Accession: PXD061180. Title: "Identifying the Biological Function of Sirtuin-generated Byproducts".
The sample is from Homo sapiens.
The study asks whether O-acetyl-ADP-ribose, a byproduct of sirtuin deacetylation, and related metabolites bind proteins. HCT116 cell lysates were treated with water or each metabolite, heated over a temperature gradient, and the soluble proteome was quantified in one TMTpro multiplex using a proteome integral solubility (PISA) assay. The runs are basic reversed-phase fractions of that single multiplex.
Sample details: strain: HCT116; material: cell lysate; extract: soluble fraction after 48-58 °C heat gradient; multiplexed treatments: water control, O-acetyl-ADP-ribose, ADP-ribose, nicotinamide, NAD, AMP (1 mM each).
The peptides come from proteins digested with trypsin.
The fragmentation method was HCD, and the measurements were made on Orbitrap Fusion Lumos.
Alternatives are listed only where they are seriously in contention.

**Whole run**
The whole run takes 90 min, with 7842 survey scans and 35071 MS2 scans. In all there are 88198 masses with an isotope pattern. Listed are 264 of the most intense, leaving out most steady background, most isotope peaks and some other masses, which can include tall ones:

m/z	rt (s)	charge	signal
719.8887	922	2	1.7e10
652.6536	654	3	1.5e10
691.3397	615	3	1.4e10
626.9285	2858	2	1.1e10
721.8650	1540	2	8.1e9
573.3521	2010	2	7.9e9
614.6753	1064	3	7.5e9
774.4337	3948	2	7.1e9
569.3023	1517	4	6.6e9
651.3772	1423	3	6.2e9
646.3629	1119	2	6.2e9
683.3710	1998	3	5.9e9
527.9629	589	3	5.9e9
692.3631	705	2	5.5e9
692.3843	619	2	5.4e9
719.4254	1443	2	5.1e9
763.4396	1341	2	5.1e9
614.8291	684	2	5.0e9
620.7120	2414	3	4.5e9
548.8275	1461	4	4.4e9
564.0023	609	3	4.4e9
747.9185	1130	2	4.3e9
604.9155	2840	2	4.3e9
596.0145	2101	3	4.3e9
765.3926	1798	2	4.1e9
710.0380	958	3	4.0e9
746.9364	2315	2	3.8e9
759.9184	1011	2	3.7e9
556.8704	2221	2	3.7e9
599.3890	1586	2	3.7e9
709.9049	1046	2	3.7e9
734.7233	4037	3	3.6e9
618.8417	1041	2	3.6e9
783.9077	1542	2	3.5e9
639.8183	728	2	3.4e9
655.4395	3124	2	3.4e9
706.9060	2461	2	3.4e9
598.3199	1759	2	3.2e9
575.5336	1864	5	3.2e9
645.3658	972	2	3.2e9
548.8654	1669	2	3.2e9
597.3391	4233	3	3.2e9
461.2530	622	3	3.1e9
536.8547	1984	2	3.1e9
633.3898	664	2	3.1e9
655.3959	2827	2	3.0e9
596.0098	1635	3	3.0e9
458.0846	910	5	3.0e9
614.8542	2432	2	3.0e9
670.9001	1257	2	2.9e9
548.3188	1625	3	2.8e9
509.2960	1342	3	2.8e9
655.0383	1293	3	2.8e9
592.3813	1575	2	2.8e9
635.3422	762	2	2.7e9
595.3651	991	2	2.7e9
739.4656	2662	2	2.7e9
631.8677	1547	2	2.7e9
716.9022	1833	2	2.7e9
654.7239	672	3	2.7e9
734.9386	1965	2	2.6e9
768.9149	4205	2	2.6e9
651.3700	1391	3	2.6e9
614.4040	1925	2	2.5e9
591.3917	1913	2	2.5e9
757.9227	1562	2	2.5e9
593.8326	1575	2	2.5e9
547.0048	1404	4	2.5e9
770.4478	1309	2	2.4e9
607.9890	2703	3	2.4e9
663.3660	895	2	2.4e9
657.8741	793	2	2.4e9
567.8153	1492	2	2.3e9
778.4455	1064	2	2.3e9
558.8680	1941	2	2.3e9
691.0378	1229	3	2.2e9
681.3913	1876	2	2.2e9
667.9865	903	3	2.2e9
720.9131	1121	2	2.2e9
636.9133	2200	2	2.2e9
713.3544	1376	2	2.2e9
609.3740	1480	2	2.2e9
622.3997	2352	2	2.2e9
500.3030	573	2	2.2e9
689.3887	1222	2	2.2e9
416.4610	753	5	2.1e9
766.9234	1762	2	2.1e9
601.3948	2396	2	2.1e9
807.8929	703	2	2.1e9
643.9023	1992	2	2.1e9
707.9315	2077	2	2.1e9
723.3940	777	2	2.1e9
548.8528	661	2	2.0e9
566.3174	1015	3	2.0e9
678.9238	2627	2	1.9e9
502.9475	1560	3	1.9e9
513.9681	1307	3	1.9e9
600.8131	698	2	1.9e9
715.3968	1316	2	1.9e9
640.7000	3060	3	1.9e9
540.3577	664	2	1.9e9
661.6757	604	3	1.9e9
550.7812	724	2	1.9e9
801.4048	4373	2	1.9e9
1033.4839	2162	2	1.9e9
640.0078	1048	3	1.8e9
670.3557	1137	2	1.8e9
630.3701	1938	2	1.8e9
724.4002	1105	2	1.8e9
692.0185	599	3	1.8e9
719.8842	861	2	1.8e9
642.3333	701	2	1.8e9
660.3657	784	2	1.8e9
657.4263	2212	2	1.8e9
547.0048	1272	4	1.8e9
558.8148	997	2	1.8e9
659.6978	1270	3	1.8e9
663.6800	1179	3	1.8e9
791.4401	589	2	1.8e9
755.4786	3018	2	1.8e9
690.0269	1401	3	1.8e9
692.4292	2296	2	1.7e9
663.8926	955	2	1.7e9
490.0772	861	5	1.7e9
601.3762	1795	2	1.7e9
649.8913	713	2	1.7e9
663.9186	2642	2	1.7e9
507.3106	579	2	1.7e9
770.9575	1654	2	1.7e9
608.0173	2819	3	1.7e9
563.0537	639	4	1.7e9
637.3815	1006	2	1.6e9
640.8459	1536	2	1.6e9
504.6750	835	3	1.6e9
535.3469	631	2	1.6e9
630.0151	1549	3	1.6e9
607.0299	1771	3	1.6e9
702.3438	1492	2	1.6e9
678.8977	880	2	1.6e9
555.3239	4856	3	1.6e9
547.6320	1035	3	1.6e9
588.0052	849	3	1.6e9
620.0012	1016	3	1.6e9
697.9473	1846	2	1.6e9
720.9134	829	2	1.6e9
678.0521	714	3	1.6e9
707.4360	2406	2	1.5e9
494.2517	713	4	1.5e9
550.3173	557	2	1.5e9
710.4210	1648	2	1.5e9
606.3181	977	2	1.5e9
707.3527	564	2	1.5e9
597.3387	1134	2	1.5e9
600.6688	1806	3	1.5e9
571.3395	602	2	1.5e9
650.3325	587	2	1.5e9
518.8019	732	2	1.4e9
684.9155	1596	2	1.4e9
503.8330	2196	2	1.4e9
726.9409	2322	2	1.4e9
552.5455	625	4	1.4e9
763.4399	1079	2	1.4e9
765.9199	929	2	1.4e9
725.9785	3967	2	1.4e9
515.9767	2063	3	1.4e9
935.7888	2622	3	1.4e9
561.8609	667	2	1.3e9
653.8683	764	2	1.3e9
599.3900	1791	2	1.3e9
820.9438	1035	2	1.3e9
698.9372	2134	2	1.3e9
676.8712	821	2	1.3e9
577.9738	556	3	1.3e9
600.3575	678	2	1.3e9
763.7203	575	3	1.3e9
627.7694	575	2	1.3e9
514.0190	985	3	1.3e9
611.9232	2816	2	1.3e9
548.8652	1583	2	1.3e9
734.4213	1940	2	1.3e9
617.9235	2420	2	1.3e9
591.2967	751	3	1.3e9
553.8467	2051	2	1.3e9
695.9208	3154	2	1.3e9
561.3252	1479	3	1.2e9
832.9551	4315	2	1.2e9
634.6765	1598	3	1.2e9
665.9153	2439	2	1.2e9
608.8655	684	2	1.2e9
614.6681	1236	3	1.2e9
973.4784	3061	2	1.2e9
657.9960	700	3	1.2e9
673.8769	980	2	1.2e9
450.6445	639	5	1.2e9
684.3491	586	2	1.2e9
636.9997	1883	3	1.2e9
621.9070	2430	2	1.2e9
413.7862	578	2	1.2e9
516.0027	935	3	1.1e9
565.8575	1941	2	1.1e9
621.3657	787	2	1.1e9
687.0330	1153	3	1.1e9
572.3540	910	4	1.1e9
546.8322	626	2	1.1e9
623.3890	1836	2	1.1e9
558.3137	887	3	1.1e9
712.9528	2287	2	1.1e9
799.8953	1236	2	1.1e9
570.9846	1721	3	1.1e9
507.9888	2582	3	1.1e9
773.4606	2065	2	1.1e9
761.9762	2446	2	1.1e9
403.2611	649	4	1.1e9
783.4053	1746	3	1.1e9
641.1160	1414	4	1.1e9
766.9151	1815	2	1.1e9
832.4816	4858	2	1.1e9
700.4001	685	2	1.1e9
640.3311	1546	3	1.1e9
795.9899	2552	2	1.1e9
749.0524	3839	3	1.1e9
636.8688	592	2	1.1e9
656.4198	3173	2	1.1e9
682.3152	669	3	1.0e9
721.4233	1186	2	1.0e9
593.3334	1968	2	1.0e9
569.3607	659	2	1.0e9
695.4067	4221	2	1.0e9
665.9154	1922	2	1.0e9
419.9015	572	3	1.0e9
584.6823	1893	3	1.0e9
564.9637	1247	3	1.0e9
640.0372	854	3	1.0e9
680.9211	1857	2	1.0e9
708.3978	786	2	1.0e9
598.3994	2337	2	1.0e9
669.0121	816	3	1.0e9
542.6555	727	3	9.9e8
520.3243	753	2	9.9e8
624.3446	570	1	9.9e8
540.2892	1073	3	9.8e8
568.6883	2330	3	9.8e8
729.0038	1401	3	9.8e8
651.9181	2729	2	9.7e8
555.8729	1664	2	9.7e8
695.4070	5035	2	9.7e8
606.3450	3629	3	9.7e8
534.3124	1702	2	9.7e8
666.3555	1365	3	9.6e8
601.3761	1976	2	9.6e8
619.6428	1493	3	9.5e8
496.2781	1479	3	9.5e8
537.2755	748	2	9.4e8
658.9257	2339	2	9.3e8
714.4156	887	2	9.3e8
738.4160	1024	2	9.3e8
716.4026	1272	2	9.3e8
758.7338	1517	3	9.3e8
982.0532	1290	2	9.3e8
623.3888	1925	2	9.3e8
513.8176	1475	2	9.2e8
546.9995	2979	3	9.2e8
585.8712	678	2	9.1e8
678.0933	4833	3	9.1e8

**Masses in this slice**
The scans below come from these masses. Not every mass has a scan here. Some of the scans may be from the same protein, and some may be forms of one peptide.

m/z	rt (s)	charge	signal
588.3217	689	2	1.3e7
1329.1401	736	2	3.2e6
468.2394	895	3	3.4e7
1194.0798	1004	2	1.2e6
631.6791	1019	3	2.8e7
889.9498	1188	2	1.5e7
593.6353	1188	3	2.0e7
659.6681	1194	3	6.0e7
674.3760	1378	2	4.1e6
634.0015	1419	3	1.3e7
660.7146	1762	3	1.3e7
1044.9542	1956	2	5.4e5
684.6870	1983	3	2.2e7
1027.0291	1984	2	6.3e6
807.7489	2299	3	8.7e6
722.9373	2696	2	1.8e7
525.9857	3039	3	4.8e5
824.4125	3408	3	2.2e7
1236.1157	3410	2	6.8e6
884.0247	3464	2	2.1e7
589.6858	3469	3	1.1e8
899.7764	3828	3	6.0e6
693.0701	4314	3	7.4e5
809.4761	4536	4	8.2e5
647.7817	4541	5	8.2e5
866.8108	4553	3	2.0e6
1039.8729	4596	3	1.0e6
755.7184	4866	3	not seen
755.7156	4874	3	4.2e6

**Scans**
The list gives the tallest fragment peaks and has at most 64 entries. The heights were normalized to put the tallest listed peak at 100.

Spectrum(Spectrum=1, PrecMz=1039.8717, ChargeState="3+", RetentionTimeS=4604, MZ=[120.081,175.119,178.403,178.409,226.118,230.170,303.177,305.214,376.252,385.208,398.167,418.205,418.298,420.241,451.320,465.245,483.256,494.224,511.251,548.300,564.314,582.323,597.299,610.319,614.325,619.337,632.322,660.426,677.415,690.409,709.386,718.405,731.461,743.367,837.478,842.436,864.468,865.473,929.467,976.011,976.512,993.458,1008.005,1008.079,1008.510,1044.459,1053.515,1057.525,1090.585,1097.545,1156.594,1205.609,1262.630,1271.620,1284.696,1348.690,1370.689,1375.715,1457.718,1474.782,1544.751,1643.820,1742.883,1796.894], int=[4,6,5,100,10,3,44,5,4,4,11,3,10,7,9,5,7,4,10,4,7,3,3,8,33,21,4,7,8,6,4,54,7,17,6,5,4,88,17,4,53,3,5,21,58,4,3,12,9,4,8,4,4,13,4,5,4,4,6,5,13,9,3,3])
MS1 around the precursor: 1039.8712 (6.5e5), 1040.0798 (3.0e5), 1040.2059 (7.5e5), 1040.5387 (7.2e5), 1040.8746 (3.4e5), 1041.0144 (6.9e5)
Peak annotations:
175.119	y1 +R
303.177	y2 +Q
418.205	y3 +D
614.325	y5 +PV
743.367	y6 +E
842.436	y7 +V
929.467	y8 +S
1057.525	y9 +Q
1156.594	y10 +V
1271.620	y11 +D
1370.689	y12 +V
1457.718	y13 +S
1544.751	y14 +S
1643.820	y15 +V
1742.883	y16 +V
420.241	b1 +[+304.2071]-D
548.300	b2 +Q
619.337	b3 +A
718.405	b4 +V
865.473	b5 +F
1090.585	b7 +PQ
1205.609	b8 +N[+0.9840]
1262.630	b9 +G
1375.715	b10 +L
1474.782	b11 +V
597.299	y5-NH3
690.409	a4
837.478	a5
226.118	int. PQ
385.208	int. N[+0.9840]GLV
398.167	int. PQN[+0.9840]G
511.251	int. PQN[+0.9840]GL
610.319	int. PQN[+0.9840]GLV
120.081	imm(F)
305.214	cleaved tag
Best hit: [+304.2071]-DQAVFPQN[+0.9840]GLVVSSVDVQSVEPVDQR
Probability correct: 99%
From: Major vault protein (MVP, Q14764)

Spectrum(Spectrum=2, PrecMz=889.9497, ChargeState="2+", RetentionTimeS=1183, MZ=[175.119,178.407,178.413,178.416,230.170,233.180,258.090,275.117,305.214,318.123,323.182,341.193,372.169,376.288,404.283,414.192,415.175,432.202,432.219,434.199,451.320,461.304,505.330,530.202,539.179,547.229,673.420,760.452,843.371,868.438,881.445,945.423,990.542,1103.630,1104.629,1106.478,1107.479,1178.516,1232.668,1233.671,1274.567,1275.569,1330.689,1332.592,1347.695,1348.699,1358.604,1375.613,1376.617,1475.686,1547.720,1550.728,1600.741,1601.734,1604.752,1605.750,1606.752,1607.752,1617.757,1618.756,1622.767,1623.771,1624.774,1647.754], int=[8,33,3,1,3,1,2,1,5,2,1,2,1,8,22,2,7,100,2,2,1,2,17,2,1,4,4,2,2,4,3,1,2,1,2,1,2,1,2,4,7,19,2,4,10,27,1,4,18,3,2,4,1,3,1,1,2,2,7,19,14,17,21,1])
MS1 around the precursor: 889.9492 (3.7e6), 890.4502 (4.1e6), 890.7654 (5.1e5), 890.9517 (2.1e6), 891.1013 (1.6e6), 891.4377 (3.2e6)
Peak annotations:
175.119	y1 +R
432.202	y3 +PC[+57.0215]
547.229	y4 +D
1106.478	y9
1274.567	y11 +PA
1375.613	y12 +T
404.283	b1 +[+304.2071]-V
505.330	b2 +T
673.420	b4 +PA
760.452	b5 +S
990.542	b7 +ET
1103.630	b8 +L
1232.668	b9 +E
1347.695	b10 +D
318.123	y2-NH3
414.192	y3-H2O
415.175	y3-NH3
530.202	y4-NH3
376.288	a1
258.090	int. PC[+57.0215]
305.214	cleaved tag
Best hit: [+304.2071]-VTPASETLEDPC[+57.0215]R
Probability correct: 99%
From: Transforming acidic coiled-coil-containing protein 3 (TACC3, Q9Y6A5)

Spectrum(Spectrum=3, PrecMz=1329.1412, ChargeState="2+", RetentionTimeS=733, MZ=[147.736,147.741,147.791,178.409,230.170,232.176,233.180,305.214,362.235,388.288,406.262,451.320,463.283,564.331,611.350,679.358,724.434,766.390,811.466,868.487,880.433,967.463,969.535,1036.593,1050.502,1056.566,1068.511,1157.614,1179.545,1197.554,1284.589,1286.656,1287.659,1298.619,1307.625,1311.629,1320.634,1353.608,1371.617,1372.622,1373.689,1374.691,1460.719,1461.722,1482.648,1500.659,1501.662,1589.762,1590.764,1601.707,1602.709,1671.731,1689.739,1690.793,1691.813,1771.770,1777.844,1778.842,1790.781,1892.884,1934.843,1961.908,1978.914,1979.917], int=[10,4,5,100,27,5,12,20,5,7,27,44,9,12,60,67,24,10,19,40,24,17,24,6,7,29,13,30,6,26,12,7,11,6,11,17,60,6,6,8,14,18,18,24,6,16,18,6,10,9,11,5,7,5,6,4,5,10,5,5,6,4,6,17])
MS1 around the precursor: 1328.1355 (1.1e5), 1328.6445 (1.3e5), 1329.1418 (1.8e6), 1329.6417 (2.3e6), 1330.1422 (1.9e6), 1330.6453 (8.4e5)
Peak annotations:
451.320	y1 +K[+304.2071]
611.350	y2 +C[+57.0215]
724.434	y3 +L
811.466	y4 +S
868.487	y5 +G
969.535	y6 +T
1056.566	y7 +S
1157.614	y8 +T
1286.656	y9 +E
1373.689	y10 +S
1460.719	y11 +S
1589.762	y12 +E
1777.844	y14 +ST
1978.914	y16 +SN
406.262	b1 +[+304.2071]-T
463.283	b2 +G
564.331	b3 +T
679.358	b4 +D
766.390	b5 +S
880.433	b6 +N
967.463	b7 +S
1068.511	b8 +T
1197.554	b9 +E
1284.589	b10 +S
1371.617	b11 +S
1500.659	b12 +E
1601.707	b13 +T
1050.502	b8-H2O
1179.545	b9-H2O
1353.608	b11-H2O
1482.648	b12-H2O
1771.770	b15-H2O
1320.634	prec-NH3++
305.214	cleaved tag
1372.622	b11 isotope
1374.691	y10 isotope
1461.722	y11 isotope
1501.662	b12 isotope
1590.764	y12 isotope
1602.709	b13 isotope
1778.842	y14 isotope
Best hit: [+304.2071]-TGTDSNSTESSETSTGSLC[+57.0215]K[+304.2071]
Probability correct: 99%
From: Formin-binding protein 4 (FNBP4, Q8N3X1)

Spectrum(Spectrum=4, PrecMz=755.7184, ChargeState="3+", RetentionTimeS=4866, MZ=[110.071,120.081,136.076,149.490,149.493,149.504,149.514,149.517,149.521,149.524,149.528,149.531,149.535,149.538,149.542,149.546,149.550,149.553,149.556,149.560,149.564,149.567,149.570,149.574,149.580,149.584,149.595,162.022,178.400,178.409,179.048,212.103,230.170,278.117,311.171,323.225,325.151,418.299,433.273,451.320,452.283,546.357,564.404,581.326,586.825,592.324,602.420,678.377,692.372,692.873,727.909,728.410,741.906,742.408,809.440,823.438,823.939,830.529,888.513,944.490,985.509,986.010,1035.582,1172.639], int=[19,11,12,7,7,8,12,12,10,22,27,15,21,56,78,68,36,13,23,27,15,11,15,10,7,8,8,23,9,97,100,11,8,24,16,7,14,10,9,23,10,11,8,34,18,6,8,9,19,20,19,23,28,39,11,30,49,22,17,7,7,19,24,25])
Peak annotations:
179.048	y1 +C[+57.0215]
278.117	y2 +V
452.283	b1 +[+304.2071]-F
581.326	b2 +E
678.377	b3 +P
888.513	b5 +PL
1035.582	b6 +F
1172.639	b7 +H
586.825	b7++
692.372	b9++ +PN
741.906	b10++ +V
823.438	b11++ +Y
985.509	b15-H2O++
986.010	b15-NH3++
311.171	int. PNV
592.324	int. PPLFH
110.071	imm(H)
120.081	imm(F)
136.076	imm(Y)
692.873	b9++ isotope
742.408	b10++ isotope
823.939	b11++ isotope
Best hit: [+304.2071]-FEPPLFHPNVYPSGTVC[+57.0215]
Probability correct: 99%
From: SUMO-conjugating enzyme UBC9 (UBE2I, P63279)

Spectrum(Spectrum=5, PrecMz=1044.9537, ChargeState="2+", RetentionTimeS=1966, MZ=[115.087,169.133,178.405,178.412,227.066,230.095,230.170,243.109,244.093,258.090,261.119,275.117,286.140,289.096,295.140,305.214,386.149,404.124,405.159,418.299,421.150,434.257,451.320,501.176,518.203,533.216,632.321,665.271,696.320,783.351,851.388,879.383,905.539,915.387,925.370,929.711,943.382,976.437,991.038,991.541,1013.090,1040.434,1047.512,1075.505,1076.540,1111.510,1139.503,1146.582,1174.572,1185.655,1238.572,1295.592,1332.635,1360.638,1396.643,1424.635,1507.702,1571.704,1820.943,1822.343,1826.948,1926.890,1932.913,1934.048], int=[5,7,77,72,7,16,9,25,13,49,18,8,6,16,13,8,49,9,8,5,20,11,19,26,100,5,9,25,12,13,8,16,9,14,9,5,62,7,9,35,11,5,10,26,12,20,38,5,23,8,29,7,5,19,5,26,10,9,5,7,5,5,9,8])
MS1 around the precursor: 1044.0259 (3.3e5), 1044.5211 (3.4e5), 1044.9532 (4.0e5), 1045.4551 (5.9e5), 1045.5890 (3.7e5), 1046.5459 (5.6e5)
Peak annotations:
261.119	y2 +QN
421.150	y3 +C[+57.0215]
518.203	y4 +P
665.271	y5 +F
434.257	b1 +[+304.2071]-E
696.320	b3 +M[+15.9949]D
783.351	b4 +S
943.382	b5 +C[+57.0215]
1040.434	b6 +P
1139.503	b7 +V
1238.572	b8 +V
1295.592	b9 +G
1424.635	b10 +E
1571.704	b11 +F
243.109	y2-H2O
244.093	y2-NH3
404.124	y3-NH3
501.176	y4-NH3
632.321	b3-CH4SO
879.383	b5-CH4SO
925.370	b5-H2O
976.437	b6-CH4SO
1075.505	b7-CH4SO
1174.572	b8-CH4SO
1360.638	b10-CH4SO
1507.702	b11-CH4SO
915.387	a5
1111.510	a7
1396.643	a10
286.140	int. VGE
386.149	int. PC[+57.0215]Q
405.159	int. FPC[+57.0215]
533.216	int. FPC[+57.0215]Q
305.214	cleaved tag
Best hit: [+304.2071]-EM[+15.9949]DSC[+57.0215]PVVGEFPC[+57.0215]QN
Probability correct: 99%
From: Insulin-degrading enzyme (IDE, P14735)

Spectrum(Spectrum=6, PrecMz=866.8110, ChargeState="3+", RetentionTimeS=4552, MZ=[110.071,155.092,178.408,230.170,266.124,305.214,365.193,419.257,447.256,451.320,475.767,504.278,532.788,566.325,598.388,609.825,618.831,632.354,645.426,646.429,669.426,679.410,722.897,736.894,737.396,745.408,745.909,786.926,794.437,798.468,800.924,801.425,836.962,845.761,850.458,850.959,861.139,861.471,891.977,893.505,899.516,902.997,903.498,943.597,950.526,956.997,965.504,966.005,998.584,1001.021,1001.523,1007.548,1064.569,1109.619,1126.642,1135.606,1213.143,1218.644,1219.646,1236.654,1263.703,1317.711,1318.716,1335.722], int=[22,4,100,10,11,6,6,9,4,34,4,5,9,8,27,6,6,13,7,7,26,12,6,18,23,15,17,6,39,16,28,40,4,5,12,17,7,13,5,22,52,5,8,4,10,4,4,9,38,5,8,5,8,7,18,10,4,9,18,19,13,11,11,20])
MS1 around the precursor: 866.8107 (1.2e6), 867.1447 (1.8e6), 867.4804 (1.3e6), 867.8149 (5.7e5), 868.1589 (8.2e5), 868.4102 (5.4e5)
Peak annotations:
451.320	y1 +K[+304.2071]
598.388	y2 +F
669.426	y3 +A
798.468	y4 +E
899.516	y5 +T
998.584	y6 +V
1126.642	y7 +Q
1263.703	y8 +H
632.354	y8++
902.997	y15++
419.257	b1 +[+304.2071]-N
566.325	b2 +F
679.410	b3 +L
794.437	b4 +D
893.505	b5 +V
950.526	b6 +G
1007.548	b7 +G
1064.569	b8 +G
1135.606	b9 +A
1236.654	b10 +T
1335.722	b11 +V
736.894	b12++ +H
800.924	b13++ +Q
850.458	b14++ +V
965.504	b16++ +TE
1001.021	b17++ +A
1109.619	y7-NH3
1218.644	b10-H2O
1317.711	b11-H2O
891.977	b15-H2O++
956.997	b16-NH3++
861.139	prec-NH3+++
266.124	int. HQ
365.193	int. VHQ
110.071	imm(H)
305.214	cleaved tag
737.396	b12++ isotope
801.425	b13++ isotope
850.959	b14++ isotope
861.471	prec-NH3+++ isotope
903.498	y15++ isotope
966.005	b16++ isotope
1001.523	b17++ isotope
1318.716	b11-H2O isotope
Best hit: [+304.2071]-NFLDVGGGATVHQVTEAFK[+304.2071]
Probability correct: 99%
From: Succinate--CoA ligase [ADP-forming] subunit beta, mitochondrial (SUCLA2, Q9P2R7)

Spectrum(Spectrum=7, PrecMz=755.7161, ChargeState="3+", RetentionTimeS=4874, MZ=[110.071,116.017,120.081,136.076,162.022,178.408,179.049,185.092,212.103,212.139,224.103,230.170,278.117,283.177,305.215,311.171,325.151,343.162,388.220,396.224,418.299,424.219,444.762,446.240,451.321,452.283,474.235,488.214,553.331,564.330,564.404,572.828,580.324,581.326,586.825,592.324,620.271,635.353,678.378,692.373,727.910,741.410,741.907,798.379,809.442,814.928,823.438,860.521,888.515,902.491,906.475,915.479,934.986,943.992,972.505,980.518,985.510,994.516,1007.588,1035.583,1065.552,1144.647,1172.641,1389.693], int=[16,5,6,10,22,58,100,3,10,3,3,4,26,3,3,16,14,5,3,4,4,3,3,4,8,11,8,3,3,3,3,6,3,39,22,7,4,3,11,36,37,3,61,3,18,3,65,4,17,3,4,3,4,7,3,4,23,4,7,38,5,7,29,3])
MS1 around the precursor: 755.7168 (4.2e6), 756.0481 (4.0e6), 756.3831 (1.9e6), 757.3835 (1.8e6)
The same precursor as scan 4 and at about the same time. Shared peaks include that scan's b6, b7, b7++, b9++, b10++, b11++, y1 and y2.
Peak annotations:
179.049	y1 +C[+57.0215]
278.117	y2 +V
620.271	y6
452.283	b1 +[+304.2071]-F
581.326	b2 +E
678.378	b3 +P
888.515	b5 +PL
1035.583	b6 +F
1172.641	b7 +H
586.825	b7++
635.353	b8++ +P
692.373	b9++ +N
741.907	b10++ +V
823.438	b11++ +Y
915.479	b13++ +PS
943.992	b14++ +G
994.516	b15++ +T
814.928	b11-NH3++
906.475	b13-H2O++
934.986	b14-H2O++
985.510	b15-H2O++
553.331	a2
860.521	a5
1007.588	a6
1144.647	a7
185.092	int. PS
212.103	int. PN
311.171	int. PNV
343.162	int. PSGT
474.235	int. PNVY
592.324	int. PPLFH
110.071	imm(H)
120.081	imm(F)
136.076	imm(Y)
305.215	cleaved tag
Best hit: [+304.2071]-FEPPLFHPNVYPSGTVC[+57.0215]
Probability correct: 99%
From: SUMO-conjugating enzyme UBC9 (UBE2I, P63279)

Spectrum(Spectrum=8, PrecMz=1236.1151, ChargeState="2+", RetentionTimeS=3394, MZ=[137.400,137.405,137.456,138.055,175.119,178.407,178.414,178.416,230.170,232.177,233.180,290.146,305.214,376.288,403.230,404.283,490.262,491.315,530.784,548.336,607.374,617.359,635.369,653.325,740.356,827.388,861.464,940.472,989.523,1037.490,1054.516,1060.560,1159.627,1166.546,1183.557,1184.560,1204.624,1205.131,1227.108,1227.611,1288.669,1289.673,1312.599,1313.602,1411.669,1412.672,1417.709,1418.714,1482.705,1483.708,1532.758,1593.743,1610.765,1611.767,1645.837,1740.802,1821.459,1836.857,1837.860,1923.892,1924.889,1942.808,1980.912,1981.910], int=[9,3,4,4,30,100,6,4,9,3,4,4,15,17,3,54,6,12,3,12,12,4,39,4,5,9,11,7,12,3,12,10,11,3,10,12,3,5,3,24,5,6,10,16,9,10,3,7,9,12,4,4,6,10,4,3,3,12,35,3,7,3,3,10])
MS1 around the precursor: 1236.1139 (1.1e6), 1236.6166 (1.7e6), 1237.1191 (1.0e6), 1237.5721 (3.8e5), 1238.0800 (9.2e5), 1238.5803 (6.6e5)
Peak annotations:
175.119	y1 +R
290.146	y2 +D
403.230	y3 +L
490.262	y4 +S
653.325	y5 +Y
740.356	y6 +S
827.388	y7 +S
940.472	y8 +L
1054.516	y9 +N
1183.557	y10 +E
1312.599	y11 +E
1411.669	y12 +V
1482.705	y13 +A
1610.765	y14 +Q
1836.857	y16 +PE
1923.892	y17 +S
1980.912	y18 +G
404.283	b1 +[+304.2071]-V
491.315	b2 +S
548.336	b3 +G
635.369	b4 +S
861.464	b6 +PE
989.523	b7 +Q
1060.560	b8 +A
1159.627	b9 +V
1288.669	b10 +E
1417.709	b11 +E
1037.490	y9-NH3
1593.743	y14-NH3
617.359	b4-H2O
376.288	a1
607.374	a4
1227.108	prec-H2O++
1227.611	prec-NH3++
305.214	cleaved tag
1184.560	y10 isotope
1289.673	b10 isotope
1412.672	y12 isotope
1483.708	y13 isotope
1611.767	y14 isotope
Best hit: [+304.2071]-VSGSPEQAVEENLSSYSLDR
Probability correct: 99%
From: Transforming acidic coiled-coil-containing protein 3 (TACC3, Q9Y6A5)

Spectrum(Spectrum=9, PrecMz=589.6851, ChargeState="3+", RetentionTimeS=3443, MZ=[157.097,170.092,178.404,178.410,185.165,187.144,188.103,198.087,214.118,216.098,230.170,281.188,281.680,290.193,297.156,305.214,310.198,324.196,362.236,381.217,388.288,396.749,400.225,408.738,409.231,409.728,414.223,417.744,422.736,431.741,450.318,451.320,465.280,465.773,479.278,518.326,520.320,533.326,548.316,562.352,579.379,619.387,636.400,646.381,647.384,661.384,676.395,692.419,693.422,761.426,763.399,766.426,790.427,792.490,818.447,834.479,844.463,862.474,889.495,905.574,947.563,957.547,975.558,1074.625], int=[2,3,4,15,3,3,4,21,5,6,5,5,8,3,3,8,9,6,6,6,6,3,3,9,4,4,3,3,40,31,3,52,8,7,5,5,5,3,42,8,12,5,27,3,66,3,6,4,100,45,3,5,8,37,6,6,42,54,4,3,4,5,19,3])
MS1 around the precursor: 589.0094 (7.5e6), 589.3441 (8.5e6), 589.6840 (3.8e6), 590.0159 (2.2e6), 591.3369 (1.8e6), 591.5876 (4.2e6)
Peak annotations:
451.320	y1 +K[+304.2071]
579.379	y2 +Q
290.193	y2++
636.400	y3 +G
693.422	y4 +G
792.490	y5 +V
396.749	y5++
905.574	y6 +L
362.236	b1 +[+304.2071]-G
548.316	b2 +W
647.384	b3 +V
761.426	b4 +N
862.474	b5 +T
975.558	b6 +L
1074.625	b7 +V
562.352	y2-NH3
281.680	y2-NH3++
676.395	y4-NH3
844.463	b5-H2O
957.547	b6-H2O
520.320	a2
619.387	a3
834.479	a5
947.563	a6
157.097	int. VG
188.103	int. NT-CO
198.087	int. NT-H2O
214.118	int. VN
216.098	int. NT
305.214	cleaved tag
Best hit: [+304.2071]-GWVNTLVGGQK[+304.2071]
Probability correct: 99%
From: Insulin-degrading enzyme (IDE, P14735)

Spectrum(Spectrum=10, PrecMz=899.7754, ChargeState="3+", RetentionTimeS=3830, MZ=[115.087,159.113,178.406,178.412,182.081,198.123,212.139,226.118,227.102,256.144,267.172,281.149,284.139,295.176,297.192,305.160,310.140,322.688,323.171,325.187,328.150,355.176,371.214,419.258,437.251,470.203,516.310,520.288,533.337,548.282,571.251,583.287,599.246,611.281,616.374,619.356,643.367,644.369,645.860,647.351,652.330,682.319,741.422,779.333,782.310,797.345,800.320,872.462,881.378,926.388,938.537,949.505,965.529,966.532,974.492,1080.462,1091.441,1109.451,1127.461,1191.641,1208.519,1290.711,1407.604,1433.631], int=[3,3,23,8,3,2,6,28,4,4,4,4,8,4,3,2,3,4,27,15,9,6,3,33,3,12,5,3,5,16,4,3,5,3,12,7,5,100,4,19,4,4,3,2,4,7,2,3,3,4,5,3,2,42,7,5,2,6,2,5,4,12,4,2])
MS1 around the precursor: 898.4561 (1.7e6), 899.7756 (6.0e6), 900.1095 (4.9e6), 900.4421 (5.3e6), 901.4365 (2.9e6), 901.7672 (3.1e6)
Peak annotations:
182.081	y1 +Y
281.149	y2 +V
1080.462	y10
1407.604	y13 +PET
419.258	b1 +[+304.2071]-N
516.310	b2 +P
644.369	b3 +Q
741.422	b4 +P
966.532	b6 +PQ
1191.641	b8 +PQ
1290.711	b9 +V
949.505	b6-NH3
616.374	a3
938.537	a6
198.123	int. PQ-CO
226.118	int. PQ
227.102	int. PE
256.144	int. PW-CO
284.139	int. PW
310.140	int. PET-H2O
323.171	int. PQP
325.187	int. PQV
328.150	int. PET
355.176	int. PWA
470.203	int. PWAD
548.282	int. PQPPQ
599.246	int. PWADE
611.281	int. PETPW
647.351	int. PPQPQV
652.330	int. PQVPET
682.319	int. PETPWA
Best hit: [+304.2071]-NPQPPQPQVPETPWADEGGSVY
Probability correct: 99%
From: Protein disulfide-isomerase A5 (PDIA5, Q14554)

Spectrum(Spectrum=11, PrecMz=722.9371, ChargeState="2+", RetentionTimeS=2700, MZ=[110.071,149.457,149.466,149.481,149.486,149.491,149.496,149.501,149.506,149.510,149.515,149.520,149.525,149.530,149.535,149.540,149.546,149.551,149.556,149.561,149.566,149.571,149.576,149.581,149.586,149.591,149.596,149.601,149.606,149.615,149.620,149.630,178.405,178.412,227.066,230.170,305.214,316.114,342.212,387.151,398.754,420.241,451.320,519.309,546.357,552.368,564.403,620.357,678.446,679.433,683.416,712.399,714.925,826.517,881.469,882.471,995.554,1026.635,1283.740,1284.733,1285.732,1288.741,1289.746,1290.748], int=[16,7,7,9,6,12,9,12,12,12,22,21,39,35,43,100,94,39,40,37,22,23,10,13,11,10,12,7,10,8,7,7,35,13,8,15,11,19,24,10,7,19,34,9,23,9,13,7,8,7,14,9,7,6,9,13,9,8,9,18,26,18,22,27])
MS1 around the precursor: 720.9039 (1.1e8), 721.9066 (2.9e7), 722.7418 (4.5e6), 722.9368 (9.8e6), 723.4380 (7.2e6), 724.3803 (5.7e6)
Peak annotations:
451.320	y1 +K[+304.2071]
564.403	y2 +L
678.446	y3 +N
420.241	b1 +[+304.2071]-D
519.309	b2 +V
620.357	b3 +T
881.469	b5 +FN
305.214	cleaved tag
Best hit: [+304.2071]-DVTFNLK[+304.2071]
Probability correct: 90%
From: Oxysterol-binding protein-related protein 9 (OSBPL9, Q96SU4)

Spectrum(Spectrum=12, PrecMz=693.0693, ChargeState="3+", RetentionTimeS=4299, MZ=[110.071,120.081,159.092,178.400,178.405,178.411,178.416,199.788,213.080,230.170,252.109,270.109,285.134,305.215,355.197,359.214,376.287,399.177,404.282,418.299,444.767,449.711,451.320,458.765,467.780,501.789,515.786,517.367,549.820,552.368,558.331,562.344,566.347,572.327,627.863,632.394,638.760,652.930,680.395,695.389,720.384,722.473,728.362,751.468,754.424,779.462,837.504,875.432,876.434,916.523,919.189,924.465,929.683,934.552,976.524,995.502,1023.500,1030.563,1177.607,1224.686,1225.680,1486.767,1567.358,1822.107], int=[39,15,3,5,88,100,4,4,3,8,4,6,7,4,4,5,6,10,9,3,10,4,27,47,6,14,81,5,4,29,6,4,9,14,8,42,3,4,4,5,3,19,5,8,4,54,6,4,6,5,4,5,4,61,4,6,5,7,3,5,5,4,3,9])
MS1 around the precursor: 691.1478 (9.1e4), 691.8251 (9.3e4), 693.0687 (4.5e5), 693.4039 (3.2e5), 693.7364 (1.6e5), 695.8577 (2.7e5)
Peak annotations:
451.320	y1 +K[+304.2071]
552.368	y2 +T
722.473	y4 +GI
837.504	y5 +D
934.552	y6 +P
467.780	y6++
404.282	b1 +[+304.2071]-V
517.367	b2 +L
632.394	b3 +D
779.462	b4 +F
916.523	b5 +H
458.765	b5++
1030.563	b6 +N
515.786	b6++
572.327	b7++ +L
376.287	a1
751.468	a4
252.109	int. HN
270.109	int. PDG
285.134	int. FH
399.177	int. FHN
110.071	imm(H)
120.081	imm(F)
305.215	cleaved tag
Best hit: [+304.2071]-VLDFHNLPDGITK[+304.2071]
Probability correct: 99%
From: Collagen alpha-1(V) chain (COL5A1, P20908)

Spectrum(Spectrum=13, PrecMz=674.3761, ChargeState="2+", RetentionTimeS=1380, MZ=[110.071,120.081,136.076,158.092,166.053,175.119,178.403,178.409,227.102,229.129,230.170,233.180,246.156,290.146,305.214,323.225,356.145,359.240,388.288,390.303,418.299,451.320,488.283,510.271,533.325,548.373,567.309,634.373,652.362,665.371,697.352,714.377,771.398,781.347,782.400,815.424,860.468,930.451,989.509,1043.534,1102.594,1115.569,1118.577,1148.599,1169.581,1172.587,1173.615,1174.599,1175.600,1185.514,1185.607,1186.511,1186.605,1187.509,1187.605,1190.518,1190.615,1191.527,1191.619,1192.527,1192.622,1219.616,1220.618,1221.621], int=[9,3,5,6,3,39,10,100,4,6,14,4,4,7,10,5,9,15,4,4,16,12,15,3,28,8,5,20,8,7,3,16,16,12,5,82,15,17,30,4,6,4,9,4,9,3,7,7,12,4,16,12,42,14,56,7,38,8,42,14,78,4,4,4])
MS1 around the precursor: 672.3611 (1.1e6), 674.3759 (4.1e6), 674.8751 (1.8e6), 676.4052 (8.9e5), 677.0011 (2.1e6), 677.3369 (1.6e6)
Peak annotations:
175.119	y1 +R
246.156	y2 +A
359.240	y3 +I
488.283	y4 +E
714.377	y6 +PE
815.424	y7 +T
930.451	y8 +D
418.299	b1 +[+304.2071]-L
533.325	b2 +D
634.373	b3 +T
860.468	b5 +PE
989.509	b6 +E
1102.594	b7 +I
158.092	y1-NH3
229.129	y2-NH3
697.352	y6-NH3
390.303	a1
665.371	prec-H2O++
356.145	int. PEE
305.214	cleaved tag
Best hit: [+304.2071]-LDTPEEIAR
Probability correct: 99%
From: FMR1-interacting protein NUFIP1 (NUFIP1, Q9UHK0)

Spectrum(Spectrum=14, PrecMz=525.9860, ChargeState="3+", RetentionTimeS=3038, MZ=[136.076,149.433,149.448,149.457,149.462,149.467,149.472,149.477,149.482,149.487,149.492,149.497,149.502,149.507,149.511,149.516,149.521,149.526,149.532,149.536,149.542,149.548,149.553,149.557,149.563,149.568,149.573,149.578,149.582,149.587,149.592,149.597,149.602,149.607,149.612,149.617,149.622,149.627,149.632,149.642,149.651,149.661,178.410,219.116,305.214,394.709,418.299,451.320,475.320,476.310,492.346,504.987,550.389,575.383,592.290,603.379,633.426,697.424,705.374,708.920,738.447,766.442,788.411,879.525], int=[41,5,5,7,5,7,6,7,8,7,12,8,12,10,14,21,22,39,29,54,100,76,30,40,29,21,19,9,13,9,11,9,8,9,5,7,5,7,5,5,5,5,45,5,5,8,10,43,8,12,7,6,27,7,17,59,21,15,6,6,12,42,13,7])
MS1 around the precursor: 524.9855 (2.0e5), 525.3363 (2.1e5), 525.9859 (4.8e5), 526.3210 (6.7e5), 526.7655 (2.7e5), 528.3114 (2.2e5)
Peak annotations:
451.320	y1 +K[+304.2071]
550.389	y2 +V
697.424	y3 +M[+15.9949]
418.299	b1 +[+304.2071]-L
475.320	b2 +G
603.379	b3 +Q
766.442	b4 +Y
879.525	b5 +I
633.426	y3-CH4SO
575.383	a3
738.447	a4
136.076	imm(Y)
305.214	cleaved tag
Best hit: [+304.2071]-LGQYIM[+15.9949]VK[+304.2071]
Probability correct: 99%
From: Protein Mdm4 (MDM4, O15151)

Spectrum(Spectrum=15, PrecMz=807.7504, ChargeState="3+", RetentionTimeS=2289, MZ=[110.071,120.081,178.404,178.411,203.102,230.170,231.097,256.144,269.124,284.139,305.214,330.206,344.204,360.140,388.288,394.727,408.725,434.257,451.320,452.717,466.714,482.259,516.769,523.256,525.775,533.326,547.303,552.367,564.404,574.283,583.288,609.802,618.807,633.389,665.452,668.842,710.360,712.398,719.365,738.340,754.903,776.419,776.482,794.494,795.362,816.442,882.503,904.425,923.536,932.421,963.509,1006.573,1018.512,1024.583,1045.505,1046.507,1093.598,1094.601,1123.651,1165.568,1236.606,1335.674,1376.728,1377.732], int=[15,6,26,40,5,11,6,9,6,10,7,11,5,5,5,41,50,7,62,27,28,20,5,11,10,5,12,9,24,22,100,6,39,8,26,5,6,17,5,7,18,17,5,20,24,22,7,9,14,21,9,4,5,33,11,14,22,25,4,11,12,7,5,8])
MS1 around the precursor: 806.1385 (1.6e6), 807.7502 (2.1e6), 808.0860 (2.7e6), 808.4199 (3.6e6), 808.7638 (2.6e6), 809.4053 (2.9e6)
Peak annotations:
451.320	y1 +K[+304.2071]
552.367	y2 +T
712.398	y3 +C[+57.0215]
882.503	y5 +GI
1093.598	y7 +PN
547.303	y7++
1376.728	y9 +PW
738.340	b4
795.362	b5 +G
932.421	b6 +H
466.714	b6++
1045.505	b7 +L
523.256	b7++
904.425	a6
269.124	int. PNG
110.071	imm(H)
305.214	cleaved tag
1046.507	b7 isotope
1094.601	y7 isotope
1377.732	y9 isotope
Best hit: [+304.2071]-SGC[+57.0215]EGHLPWPNGIC[+57.0215]TK[+304.2071]
Probability correct: 99%
From: Nuclear protein localization protein 4 homolog (NPLOC4, Q8TAT6)

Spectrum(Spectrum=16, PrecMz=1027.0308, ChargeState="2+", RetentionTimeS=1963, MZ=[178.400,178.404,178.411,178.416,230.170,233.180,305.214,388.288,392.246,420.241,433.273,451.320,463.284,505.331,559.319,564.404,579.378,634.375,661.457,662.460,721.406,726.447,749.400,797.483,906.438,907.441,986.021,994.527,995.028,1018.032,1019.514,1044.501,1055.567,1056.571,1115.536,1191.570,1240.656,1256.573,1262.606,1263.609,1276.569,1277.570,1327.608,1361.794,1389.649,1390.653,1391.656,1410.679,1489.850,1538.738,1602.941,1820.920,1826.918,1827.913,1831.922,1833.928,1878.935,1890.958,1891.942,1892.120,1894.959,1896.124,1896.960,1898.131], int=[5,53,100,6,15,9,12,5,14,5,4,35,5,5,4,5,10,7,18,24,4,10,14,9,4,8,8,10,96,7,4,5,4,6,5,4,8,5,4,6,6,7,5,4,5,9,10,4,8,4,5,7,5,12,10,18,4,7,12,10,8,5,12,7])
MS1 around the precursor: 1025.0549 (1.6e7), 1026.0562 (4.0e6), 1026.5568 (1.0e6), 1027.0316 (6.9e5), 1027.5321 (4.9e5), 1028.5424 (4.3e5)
Peak annotations:
451.320	y1 +K[+304.2071]
579.378	y2 +Q
726.447	y3 +F
797.483	y4 +A
1055.567	y6 +EE
392.246	b1 +[+304.2071]-S
505.331	b2 +I
634.375	b3 +E
749.400	b4 +D
1191.570	b8-CH4SO
1262.606	b9-CH4SO
721.406	a4
994.527	prec-CH4SO++
305.214	cleaved tag
995.028	prec-CH4SO++ isotope
1056.571	y6 isotope
1263.609	b9-CH4SO isotope
Best hit: [+304.2071]-SIEDM[+15.9949]TEEAFQK[+304.2071] selected as M+1
Probability correct: 99%
From: Insulin-degrading enzyme (IDE, P14735)

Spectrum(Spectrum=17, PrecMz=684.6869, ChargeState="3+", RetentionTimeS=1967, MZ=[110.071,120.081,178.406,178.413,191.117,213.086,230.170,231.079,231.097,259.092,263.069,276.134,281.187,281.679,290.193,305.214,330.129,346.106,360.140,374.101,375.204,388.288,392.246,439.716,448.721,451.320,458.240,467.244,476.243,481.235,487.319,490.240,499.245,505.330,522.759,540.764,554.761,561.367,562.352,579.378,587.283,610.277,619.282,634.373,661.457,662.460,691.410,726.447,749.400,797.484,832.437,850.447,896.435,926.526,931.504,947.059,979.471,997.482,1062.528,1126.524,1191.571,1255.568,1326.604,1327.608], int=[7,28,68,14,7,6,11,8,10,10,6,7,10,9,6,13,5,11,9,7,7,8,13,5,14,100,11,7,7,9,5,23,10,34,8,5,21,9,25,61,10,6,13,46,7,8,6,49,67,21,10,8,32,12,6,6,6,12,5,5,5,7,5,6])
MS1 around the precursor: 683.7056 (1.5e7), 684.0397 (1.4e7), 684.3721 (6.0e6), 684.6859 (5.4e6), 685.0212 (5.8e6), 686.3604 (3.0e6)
Peak annotations:
451.320	y1 +K[+304.2071]
579.378	y2 +Q
290.193	y2++
726.447	y3 +F
797.484	y4 +A
926.526	y5 +E
392.246	b1 +[+304.2071]-S
505.330	b2 +I
634.373	b3 +E
749.400	b4 +D
896.435	b5 +M[+15.9949]
997.482	b6 +T
1126.524	b7 +E
1255.568	b8 +E
1326.604	b9 +A
561.367	y2-H2O
562.352	y2-NH3
281.679	y2-NH3++
487.319	b2-H2O
832.437	b5-CH4SO
979.471	b6-H2O
1062.528	b7-CH4SO
1191.571	b8-CH4SO
213.086	int. TE-H2O
231.097	int. TE
259.092	int. EE
263.069	int. DM[+15.9949]
276.134	int. FQ
330.129	int. EEA
360.140	int. TEE
120.081	imm(F)
305.214	cleaved tag
1327.608	b9 isotope
Best hit: [+304.2071]-SIEDM[+15.9949]TEEAFQK[+304.2071]
Probability correct: 99%
From: Insulin-degrading enzyme (IDE, P14735)

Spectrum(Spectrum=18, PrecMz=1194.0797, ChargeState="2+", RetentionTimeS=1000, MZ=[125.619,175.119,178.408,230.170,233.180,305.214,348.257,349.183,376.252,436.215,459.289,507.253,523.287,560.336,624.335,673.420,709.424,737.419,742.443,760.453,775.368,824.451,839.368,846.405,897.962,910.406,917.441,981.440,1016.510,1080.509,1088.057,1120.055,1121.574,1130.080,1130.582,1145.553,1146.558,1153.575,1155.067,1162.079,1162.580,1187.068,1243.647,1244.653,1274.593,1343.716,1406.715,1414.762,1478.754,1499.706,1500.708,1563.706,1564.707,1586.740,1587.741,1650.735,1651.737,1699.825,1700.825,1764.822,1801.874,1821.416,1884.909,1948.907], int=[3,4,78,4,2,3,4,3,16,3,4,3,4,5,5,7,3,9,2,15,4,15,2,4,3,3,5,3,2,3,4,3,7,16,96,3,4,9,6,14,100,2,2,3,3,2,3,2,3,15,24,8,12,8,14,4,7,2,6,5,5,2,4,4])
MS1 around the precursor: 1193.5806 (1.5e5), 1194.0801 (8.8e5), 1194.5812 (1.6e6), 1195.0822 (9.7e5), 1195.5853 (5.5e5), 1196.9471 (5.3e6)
Peak annotations:
175.119	y1 +R
349.183	y3 +SS
436.215	y4 +S
507.253	y5 +A
839.368	y8 +GQM[+15.9949]
910.406	y9 +A
981.440	y10 +A
1080.509	y11 +V
1563.706	y15
1650.735	y16 +S
376.252	b1 +[+304.2071]-A
523.287	b2 +M[+15.9949]
624.335	b3 +T
737.419	b4 +L
824.451	b5 +S
1406.715	b10
775.368	y8-CH4SO
846.405	y9-CH4SO
917.441	y10-CH4SO
1016.510	y11-CH4SO
1145.553	y12-CH4SO
1274.593	y13-CH4SO
1499.706	y15-CH4SO
1586.740	y16-CH4SO
1699.825	y17-CH4SO
459.289	b2-CH4SO
560.336	b3-CH4SO
673.420	b4-CH4SO
760.453	b5-CH4SO
1243.647	b9-CH4SO
348.257	a1
709.424	a4
1162.079	prec-CH4SO++
305.214	cleaved tag
1244.653	b9-CH4SO isotope
1500.708	y15-CH4SO isotope
1564.707	y15 isotope
1587.741	y16-CH4SO isotope
1651.737	y16 isotope
Best hit: [+304.2071]-AM[+15.9949]TLSPQEEVAAGQM[+15.9949]ASSSR
Probability correct: 90%
From: Transforming acidic coiled-coil-containing protein 3 (TACC3, Q9Y6A5)

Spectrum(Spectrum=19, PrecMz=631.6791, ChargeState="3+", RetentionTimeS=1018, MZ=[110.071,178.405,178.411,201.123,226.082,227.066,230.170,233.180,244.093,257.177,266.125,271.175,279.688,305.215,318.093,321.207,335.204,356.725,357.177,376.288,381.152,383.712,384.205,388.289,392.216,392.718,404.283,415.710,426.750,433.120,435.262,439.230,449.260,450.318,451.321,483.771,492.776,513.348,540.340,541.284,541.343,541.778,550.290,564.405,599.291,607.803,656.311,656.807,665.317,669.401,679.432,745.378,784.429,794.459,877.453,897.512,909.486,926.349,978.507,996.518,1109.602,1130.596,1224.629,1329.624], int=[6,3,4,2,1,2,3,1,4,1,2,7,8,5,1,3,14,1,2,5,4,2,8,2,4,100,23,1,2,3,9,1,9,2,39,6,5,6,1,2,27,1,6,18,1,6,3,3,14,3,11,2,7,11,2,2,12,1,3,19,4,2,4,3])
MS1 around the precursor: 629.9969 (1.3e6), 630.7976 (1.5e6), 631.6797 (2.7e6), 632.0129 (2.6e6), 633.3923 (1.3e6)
Peak annotations:
451.321	y1 +K[+304.2071]
564.405	y2 +I
679.432	y3 +D
794.459	y4 +D
909.486	y5 +D
996.518	y6 +S
1109.602	y7 +L
1224.629	y8 +D
745.378	y10++ +HQ
404.283	b1 +[+304.2071]-V
541.343	b2 +H
271.175	b2++
669.401	b3 +Q
335.204	b3++
784.429	b4 +D
392.718	b4++
897.512	b5 +L
449.260	b5++
492.776	b6++ +S
550.290	b7++ +D
607.803	b8++ +D
1329.624	b9 +D
665.317	b9++
978.507	y6-H2O
383.712	b4-H2O++
384.205	b4-NH3++
483.771	b6-H2O++
541.284	b7-H2O++
541.778	b7-NH3++
599.291	b8-NH3++
656.311	b9-H2O++
656.807	b9-NH3++
376.288	a1
513.348	a2
201.123	int. LS
244.093	int. QD
266.125	int. HQ
318.093	int. SDD
357.177	int. QDL
381.152	int. HQD
433.120	int. SDDD
110.071	imm(H)
305.215	cleaved tag
Best hit: [+304.2071]-VHQDLSDDDIK[+304.2071]
Probability correct: 99%
From: Poly(U)-binding-splicing factor PUF60 (PUF60, Q9UHX1)

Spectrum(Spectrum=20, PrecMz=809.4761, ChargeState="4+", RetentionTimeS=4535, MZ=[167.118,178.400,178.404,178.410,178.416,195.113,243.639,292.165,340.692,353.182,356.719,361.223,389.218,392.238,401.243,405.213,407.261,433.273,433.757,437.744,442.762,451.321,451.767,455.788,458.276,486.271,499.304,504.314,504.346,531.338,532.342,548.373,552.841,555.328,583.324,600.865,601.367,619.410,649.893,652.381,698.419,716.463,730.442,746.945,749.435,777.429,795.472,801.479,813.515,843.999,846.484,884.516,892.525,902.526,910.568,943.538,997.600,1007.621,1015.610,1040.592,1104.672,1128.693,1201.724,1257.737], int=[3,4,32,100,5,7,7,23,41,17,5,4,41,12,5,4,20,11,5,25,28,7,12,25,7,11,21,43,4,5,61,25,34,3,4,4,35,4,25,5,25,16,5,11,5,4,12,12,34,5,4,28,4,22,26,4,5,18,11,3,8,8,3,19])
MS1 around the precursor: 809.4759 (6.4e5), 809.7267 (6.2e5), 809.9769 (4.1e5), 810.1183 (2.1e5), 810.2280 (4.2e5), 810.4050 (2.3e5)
Peak annotations:
451.321	y1 +K[+304.2071]
548.373	y2 +P
619.410	y3 +A
716.463	y4 +P
813.515	y5 +P
407.261	y5++
910.568	y6 +P
455.788	y6++
1007.621	y7 +P
504.314	y7++
1104.672	y8 +P
552.841	y8++
1201.724	y9 +P
601.367	y9++
649.893	y10++ +P
698.419	y11++ +P
746.945	y12++ +P
795.472	y13++ +P
843.999	y14++ +P
892.525	y15++ +P
433.273	b2 +[+304.2071]-GA
532.342	b3 +V
730.442	b5 +PT
801.479	b6 +A
902.526	b7 +T
1015.610	b8 +I
1128.693	b9 +I
1257.737	b10 +E
884.516	b7-H2O
997.600	b8-H2O
504.346	a3
167.118	int. PP-CO
195.113	int. PP
292.165	int. PPP
389.218	int. PPPP
486.271	int. PPPPP
583.324	int. PPPPPP
Best hit: [+304.2071]-GAVPTATIIEPPPPPPPPPPPPPPAPK[+304.2071]
Probability correct: 99%
From: Formin-binding protein 4 (FNBP4, Q8N3X1)

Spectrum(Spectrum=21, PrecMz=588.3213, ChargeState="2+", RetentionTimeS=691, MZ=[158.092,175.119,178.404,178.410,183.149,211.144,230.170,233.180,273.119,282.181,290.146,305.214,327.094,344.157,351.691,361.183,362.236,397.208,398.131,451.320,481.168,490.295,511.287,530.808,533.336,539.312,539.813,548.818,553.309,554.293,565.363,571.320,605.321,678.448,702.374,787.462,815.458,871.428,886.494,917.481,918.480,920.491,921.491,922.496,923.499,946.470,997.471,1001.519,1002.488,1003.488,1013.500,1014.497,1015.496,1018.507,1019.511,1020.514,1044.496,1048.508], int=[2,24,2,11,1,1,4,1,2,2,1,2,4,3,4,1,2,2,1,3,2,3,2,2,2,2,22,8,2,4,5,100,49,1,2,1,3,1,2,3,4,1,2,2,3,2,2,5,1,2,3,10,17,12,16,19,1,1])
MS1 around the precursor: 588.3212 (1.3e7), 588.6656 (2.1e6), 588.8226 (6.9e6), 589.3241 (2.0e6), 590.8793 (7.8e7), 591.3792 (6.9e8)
Peak annotations:
175.119	y1 +R
290.146	y2 +D
361.183	y3 +A
571.320	y5 +PL
362.236	b1 +[+304.2071]-G
490.295	b2 +Q
605.321	b3 +D
702.374	b4 +P
815.458	b5 +L
886.494	b6 +A
1001.519	b7 +D
158.092	y1-NH3
273.119	y2-NH3
344.157	y3-NH3
553.309	y5-H2O
554.293	y5-NH3
787.462	a5
183.149	int. PL-CO
211.144	int. PL
282.181	int. PLA
397.208	int. DPLA
305.214	cleaved tag
Best hit: [+304.2071]-GQDPLADR
Probability correct: 99%
From: Major vault protein (MVP, Q14764)

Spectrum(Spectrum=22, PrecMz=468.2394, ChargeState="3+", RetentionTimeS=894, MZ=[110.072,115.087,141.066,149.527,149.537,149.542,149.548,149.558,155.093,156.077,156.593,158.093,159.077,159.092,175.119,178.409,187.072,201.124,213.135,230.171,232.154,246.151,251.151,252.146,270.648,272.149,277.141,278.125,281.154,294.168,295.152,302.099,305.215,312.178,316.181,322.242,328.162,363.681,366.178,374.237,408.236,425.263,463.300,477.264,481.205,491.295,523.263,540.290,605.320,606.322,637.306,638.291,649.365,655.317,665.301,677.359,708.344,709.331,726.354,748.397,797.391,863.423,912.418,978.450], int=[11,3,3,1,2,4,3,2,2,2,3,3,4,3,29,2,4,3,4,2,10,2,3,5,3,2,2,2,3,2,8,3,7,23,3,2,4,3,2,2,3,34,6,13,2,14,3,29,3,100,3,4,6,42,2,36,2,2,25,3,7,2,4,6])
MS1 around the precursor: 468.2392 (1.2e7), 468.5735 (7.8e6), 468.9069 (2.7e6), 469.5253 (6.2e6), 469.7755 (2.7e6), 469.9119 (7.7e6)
Peak annotations:
175.119	y1 +R
312.178	y2 +H
156.593	y2++
425.263	y3 +I
213.135	y3++
540.290	y4 +D
270.648	y4++
655.317	y5 +D
328.162	y5++
726.354	y6 +A
363.681	y6++
797.391	y7 +A
912.418	y8 +D
491.295	b1 +[+304.2071]-W
606.322	b2 +D
677.359	b3 +A
748.397	b4 +A
863.423	b5 +D
978.450	b6 +D
158.093	y1-NH3
294.168	y2-H2O
295.152	y2-NH3
408.236	y3-NH3
523.263	y4-NH3
637.306	y5-H2O
638.291	y5-NH3
708.344	y6-H2O
709.331	y6-NH3
463.300	a1
649.365	a3
159.077	int. DA-CO
187.072	int. DA
251.151	int. IH
302.099	int. ADD
366.178	int. DIH
481.205	int. DDIH
110.072	imm(H)
159.092	imm(W)
305.215	cleaved tag
Best hit: [+304.2071]-WDAADDIHR
Probability correct: 99%
From: Steroid receptor RNA activator 1 (SRA1, Q9HD15)

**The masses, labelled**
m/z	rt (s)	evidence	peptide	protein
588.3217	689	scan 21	[+304.2071]-GQDPLADR	MVP
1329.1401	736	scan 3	[+304.2071]-TGTDSNSTESSETSTGSLC[+57.0215]K[+304.2071]	FNBP4
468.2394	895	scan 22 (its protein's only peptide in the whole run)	[+304.2071]-WDAADDIHR	SRA1 (rests on one peptide)
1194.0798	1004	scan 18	[+304.2071]-AM[+15.9949]TLSPQEEVAAGQM[+15.9949]ASSSR	TACC3
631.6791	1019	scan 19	[+304.2071]-VHQDLSDDDIK[+304.2071]	PUF60
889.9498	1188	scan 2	[+304.2071]-VTPASETLEDPC[+57.0215]R	TACC3
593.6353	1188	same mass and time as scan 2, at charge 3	[+304.2071]-VTPASETLEDPC[+57.0215]R	TACC3
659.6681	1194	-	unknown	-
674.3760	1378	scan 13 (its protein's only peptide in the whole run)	[+304.2071]-LDTPEEIAR	NUFIP1 (rests on one peptide)
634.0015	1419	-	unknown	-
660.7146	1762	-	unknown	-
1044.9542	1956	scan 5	[+304.2071]-EM[+15.9949]DSC[+57.0215]PVVGEFPC[+57.0215]QN	IDE
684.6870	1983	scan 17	[+304.2071]-SIEDM[+15.9949]TEEAFQK[+304.2071]	IDE
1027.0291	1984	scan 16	[+304.2071]-SIEDM[+15.9949]TEEAFQK[+304.2071] selected as M+1	IDE
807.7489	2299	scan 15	[+304.2071]-SGC[+57.0215]EGHLPWPNGIC[+57.0215]TK[+304.2071]	NPLOC4
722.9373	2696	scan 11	[+304.2071]-DVTFNLK[+304.2071]	OSBPL9
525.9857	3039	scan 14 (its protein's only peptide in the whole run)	[+304.2071]-LGQYIM[+15.9949]VK[+304.2071]	MDM4 (rests on one peptide)
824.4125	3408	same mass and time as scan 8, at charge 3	[+304.2071]-VSGSPEQAVEENLSSYSLDR	TACC3
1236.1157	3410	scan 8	[+304.2071]-VSGSPEQAVEENLSSYSLDR	TACC3
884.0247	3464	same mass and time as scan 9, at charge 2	[+304.2071]-GWVNTLVGGQK[+304.2071]	IDE
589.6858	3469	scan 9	[+304.2071]-GWVNTLVGGQK[+304.2071]	IDE
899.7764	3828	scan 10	[+304.2071]-NPQPPQPQVPETPWADEGGSVY	PDIA5
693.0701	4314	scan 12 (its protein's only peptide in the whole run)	[+304.2071]-VLDFHNLPDGITK[+304.2071]	COL5A1 (rests on one peptide)
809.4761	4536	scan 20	[+304.2071]-GAVPTATIIEPPPPPPPPPPPPPPAPK[+304.2071]	FNBP4
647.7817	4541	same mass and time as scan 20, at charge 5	[+304.2071]-GAVPTATIIEPPPPPPPPPPPPPPAPK[+304.2071]	FNBP4
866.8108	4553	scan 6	[+304.2071]-NFLDVGGGATVHQVTEAFK[+304.2071]	SUCLA2
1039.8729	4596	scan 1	[+304.2071]-DQAVFPQN[+0.9840]GLVVSSVDVQSVEPVDQR	MVP
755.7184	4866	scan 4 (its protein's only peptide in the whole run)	[+304.2071]-FEPPLFHPNVYPSGTVC[+57.0215]	UBE2I (rests on one peptide)
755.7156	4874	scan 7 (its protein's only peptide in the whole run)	[+304.2071]-FEPPLFHPNVYPSGTVC[+57.0215]	UBE2I (rests on one peptide)

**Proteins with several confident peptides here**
- Scans 1 and 21: 2 peptides of Major vault protein (MVP, Q14764). These scans cover residues 430-437 and 624-649 of its 893 residues.
- Scans 2, 8 and 18: 3 peptides of Transforming acidic coiled-coil-containing protein 3 (TACC3, Q9Y6A5). These scans cover residues 174-193, 195-207 and 313-332 of its 838 residues.
- Scans 3 and 20: 2 peptides of Formin-binding protein 4 (FNBP4, Q8N3X1). These scans cover residues 655-674 and 895-921 of its 1017 residues.
- Scans 5, 9, 16 and 17: 3 peptides of Insulin-degrading enzyme (IDE, P14735). These scans cover residues 354-364, 873-884 and 962-976 of its 1019 residues.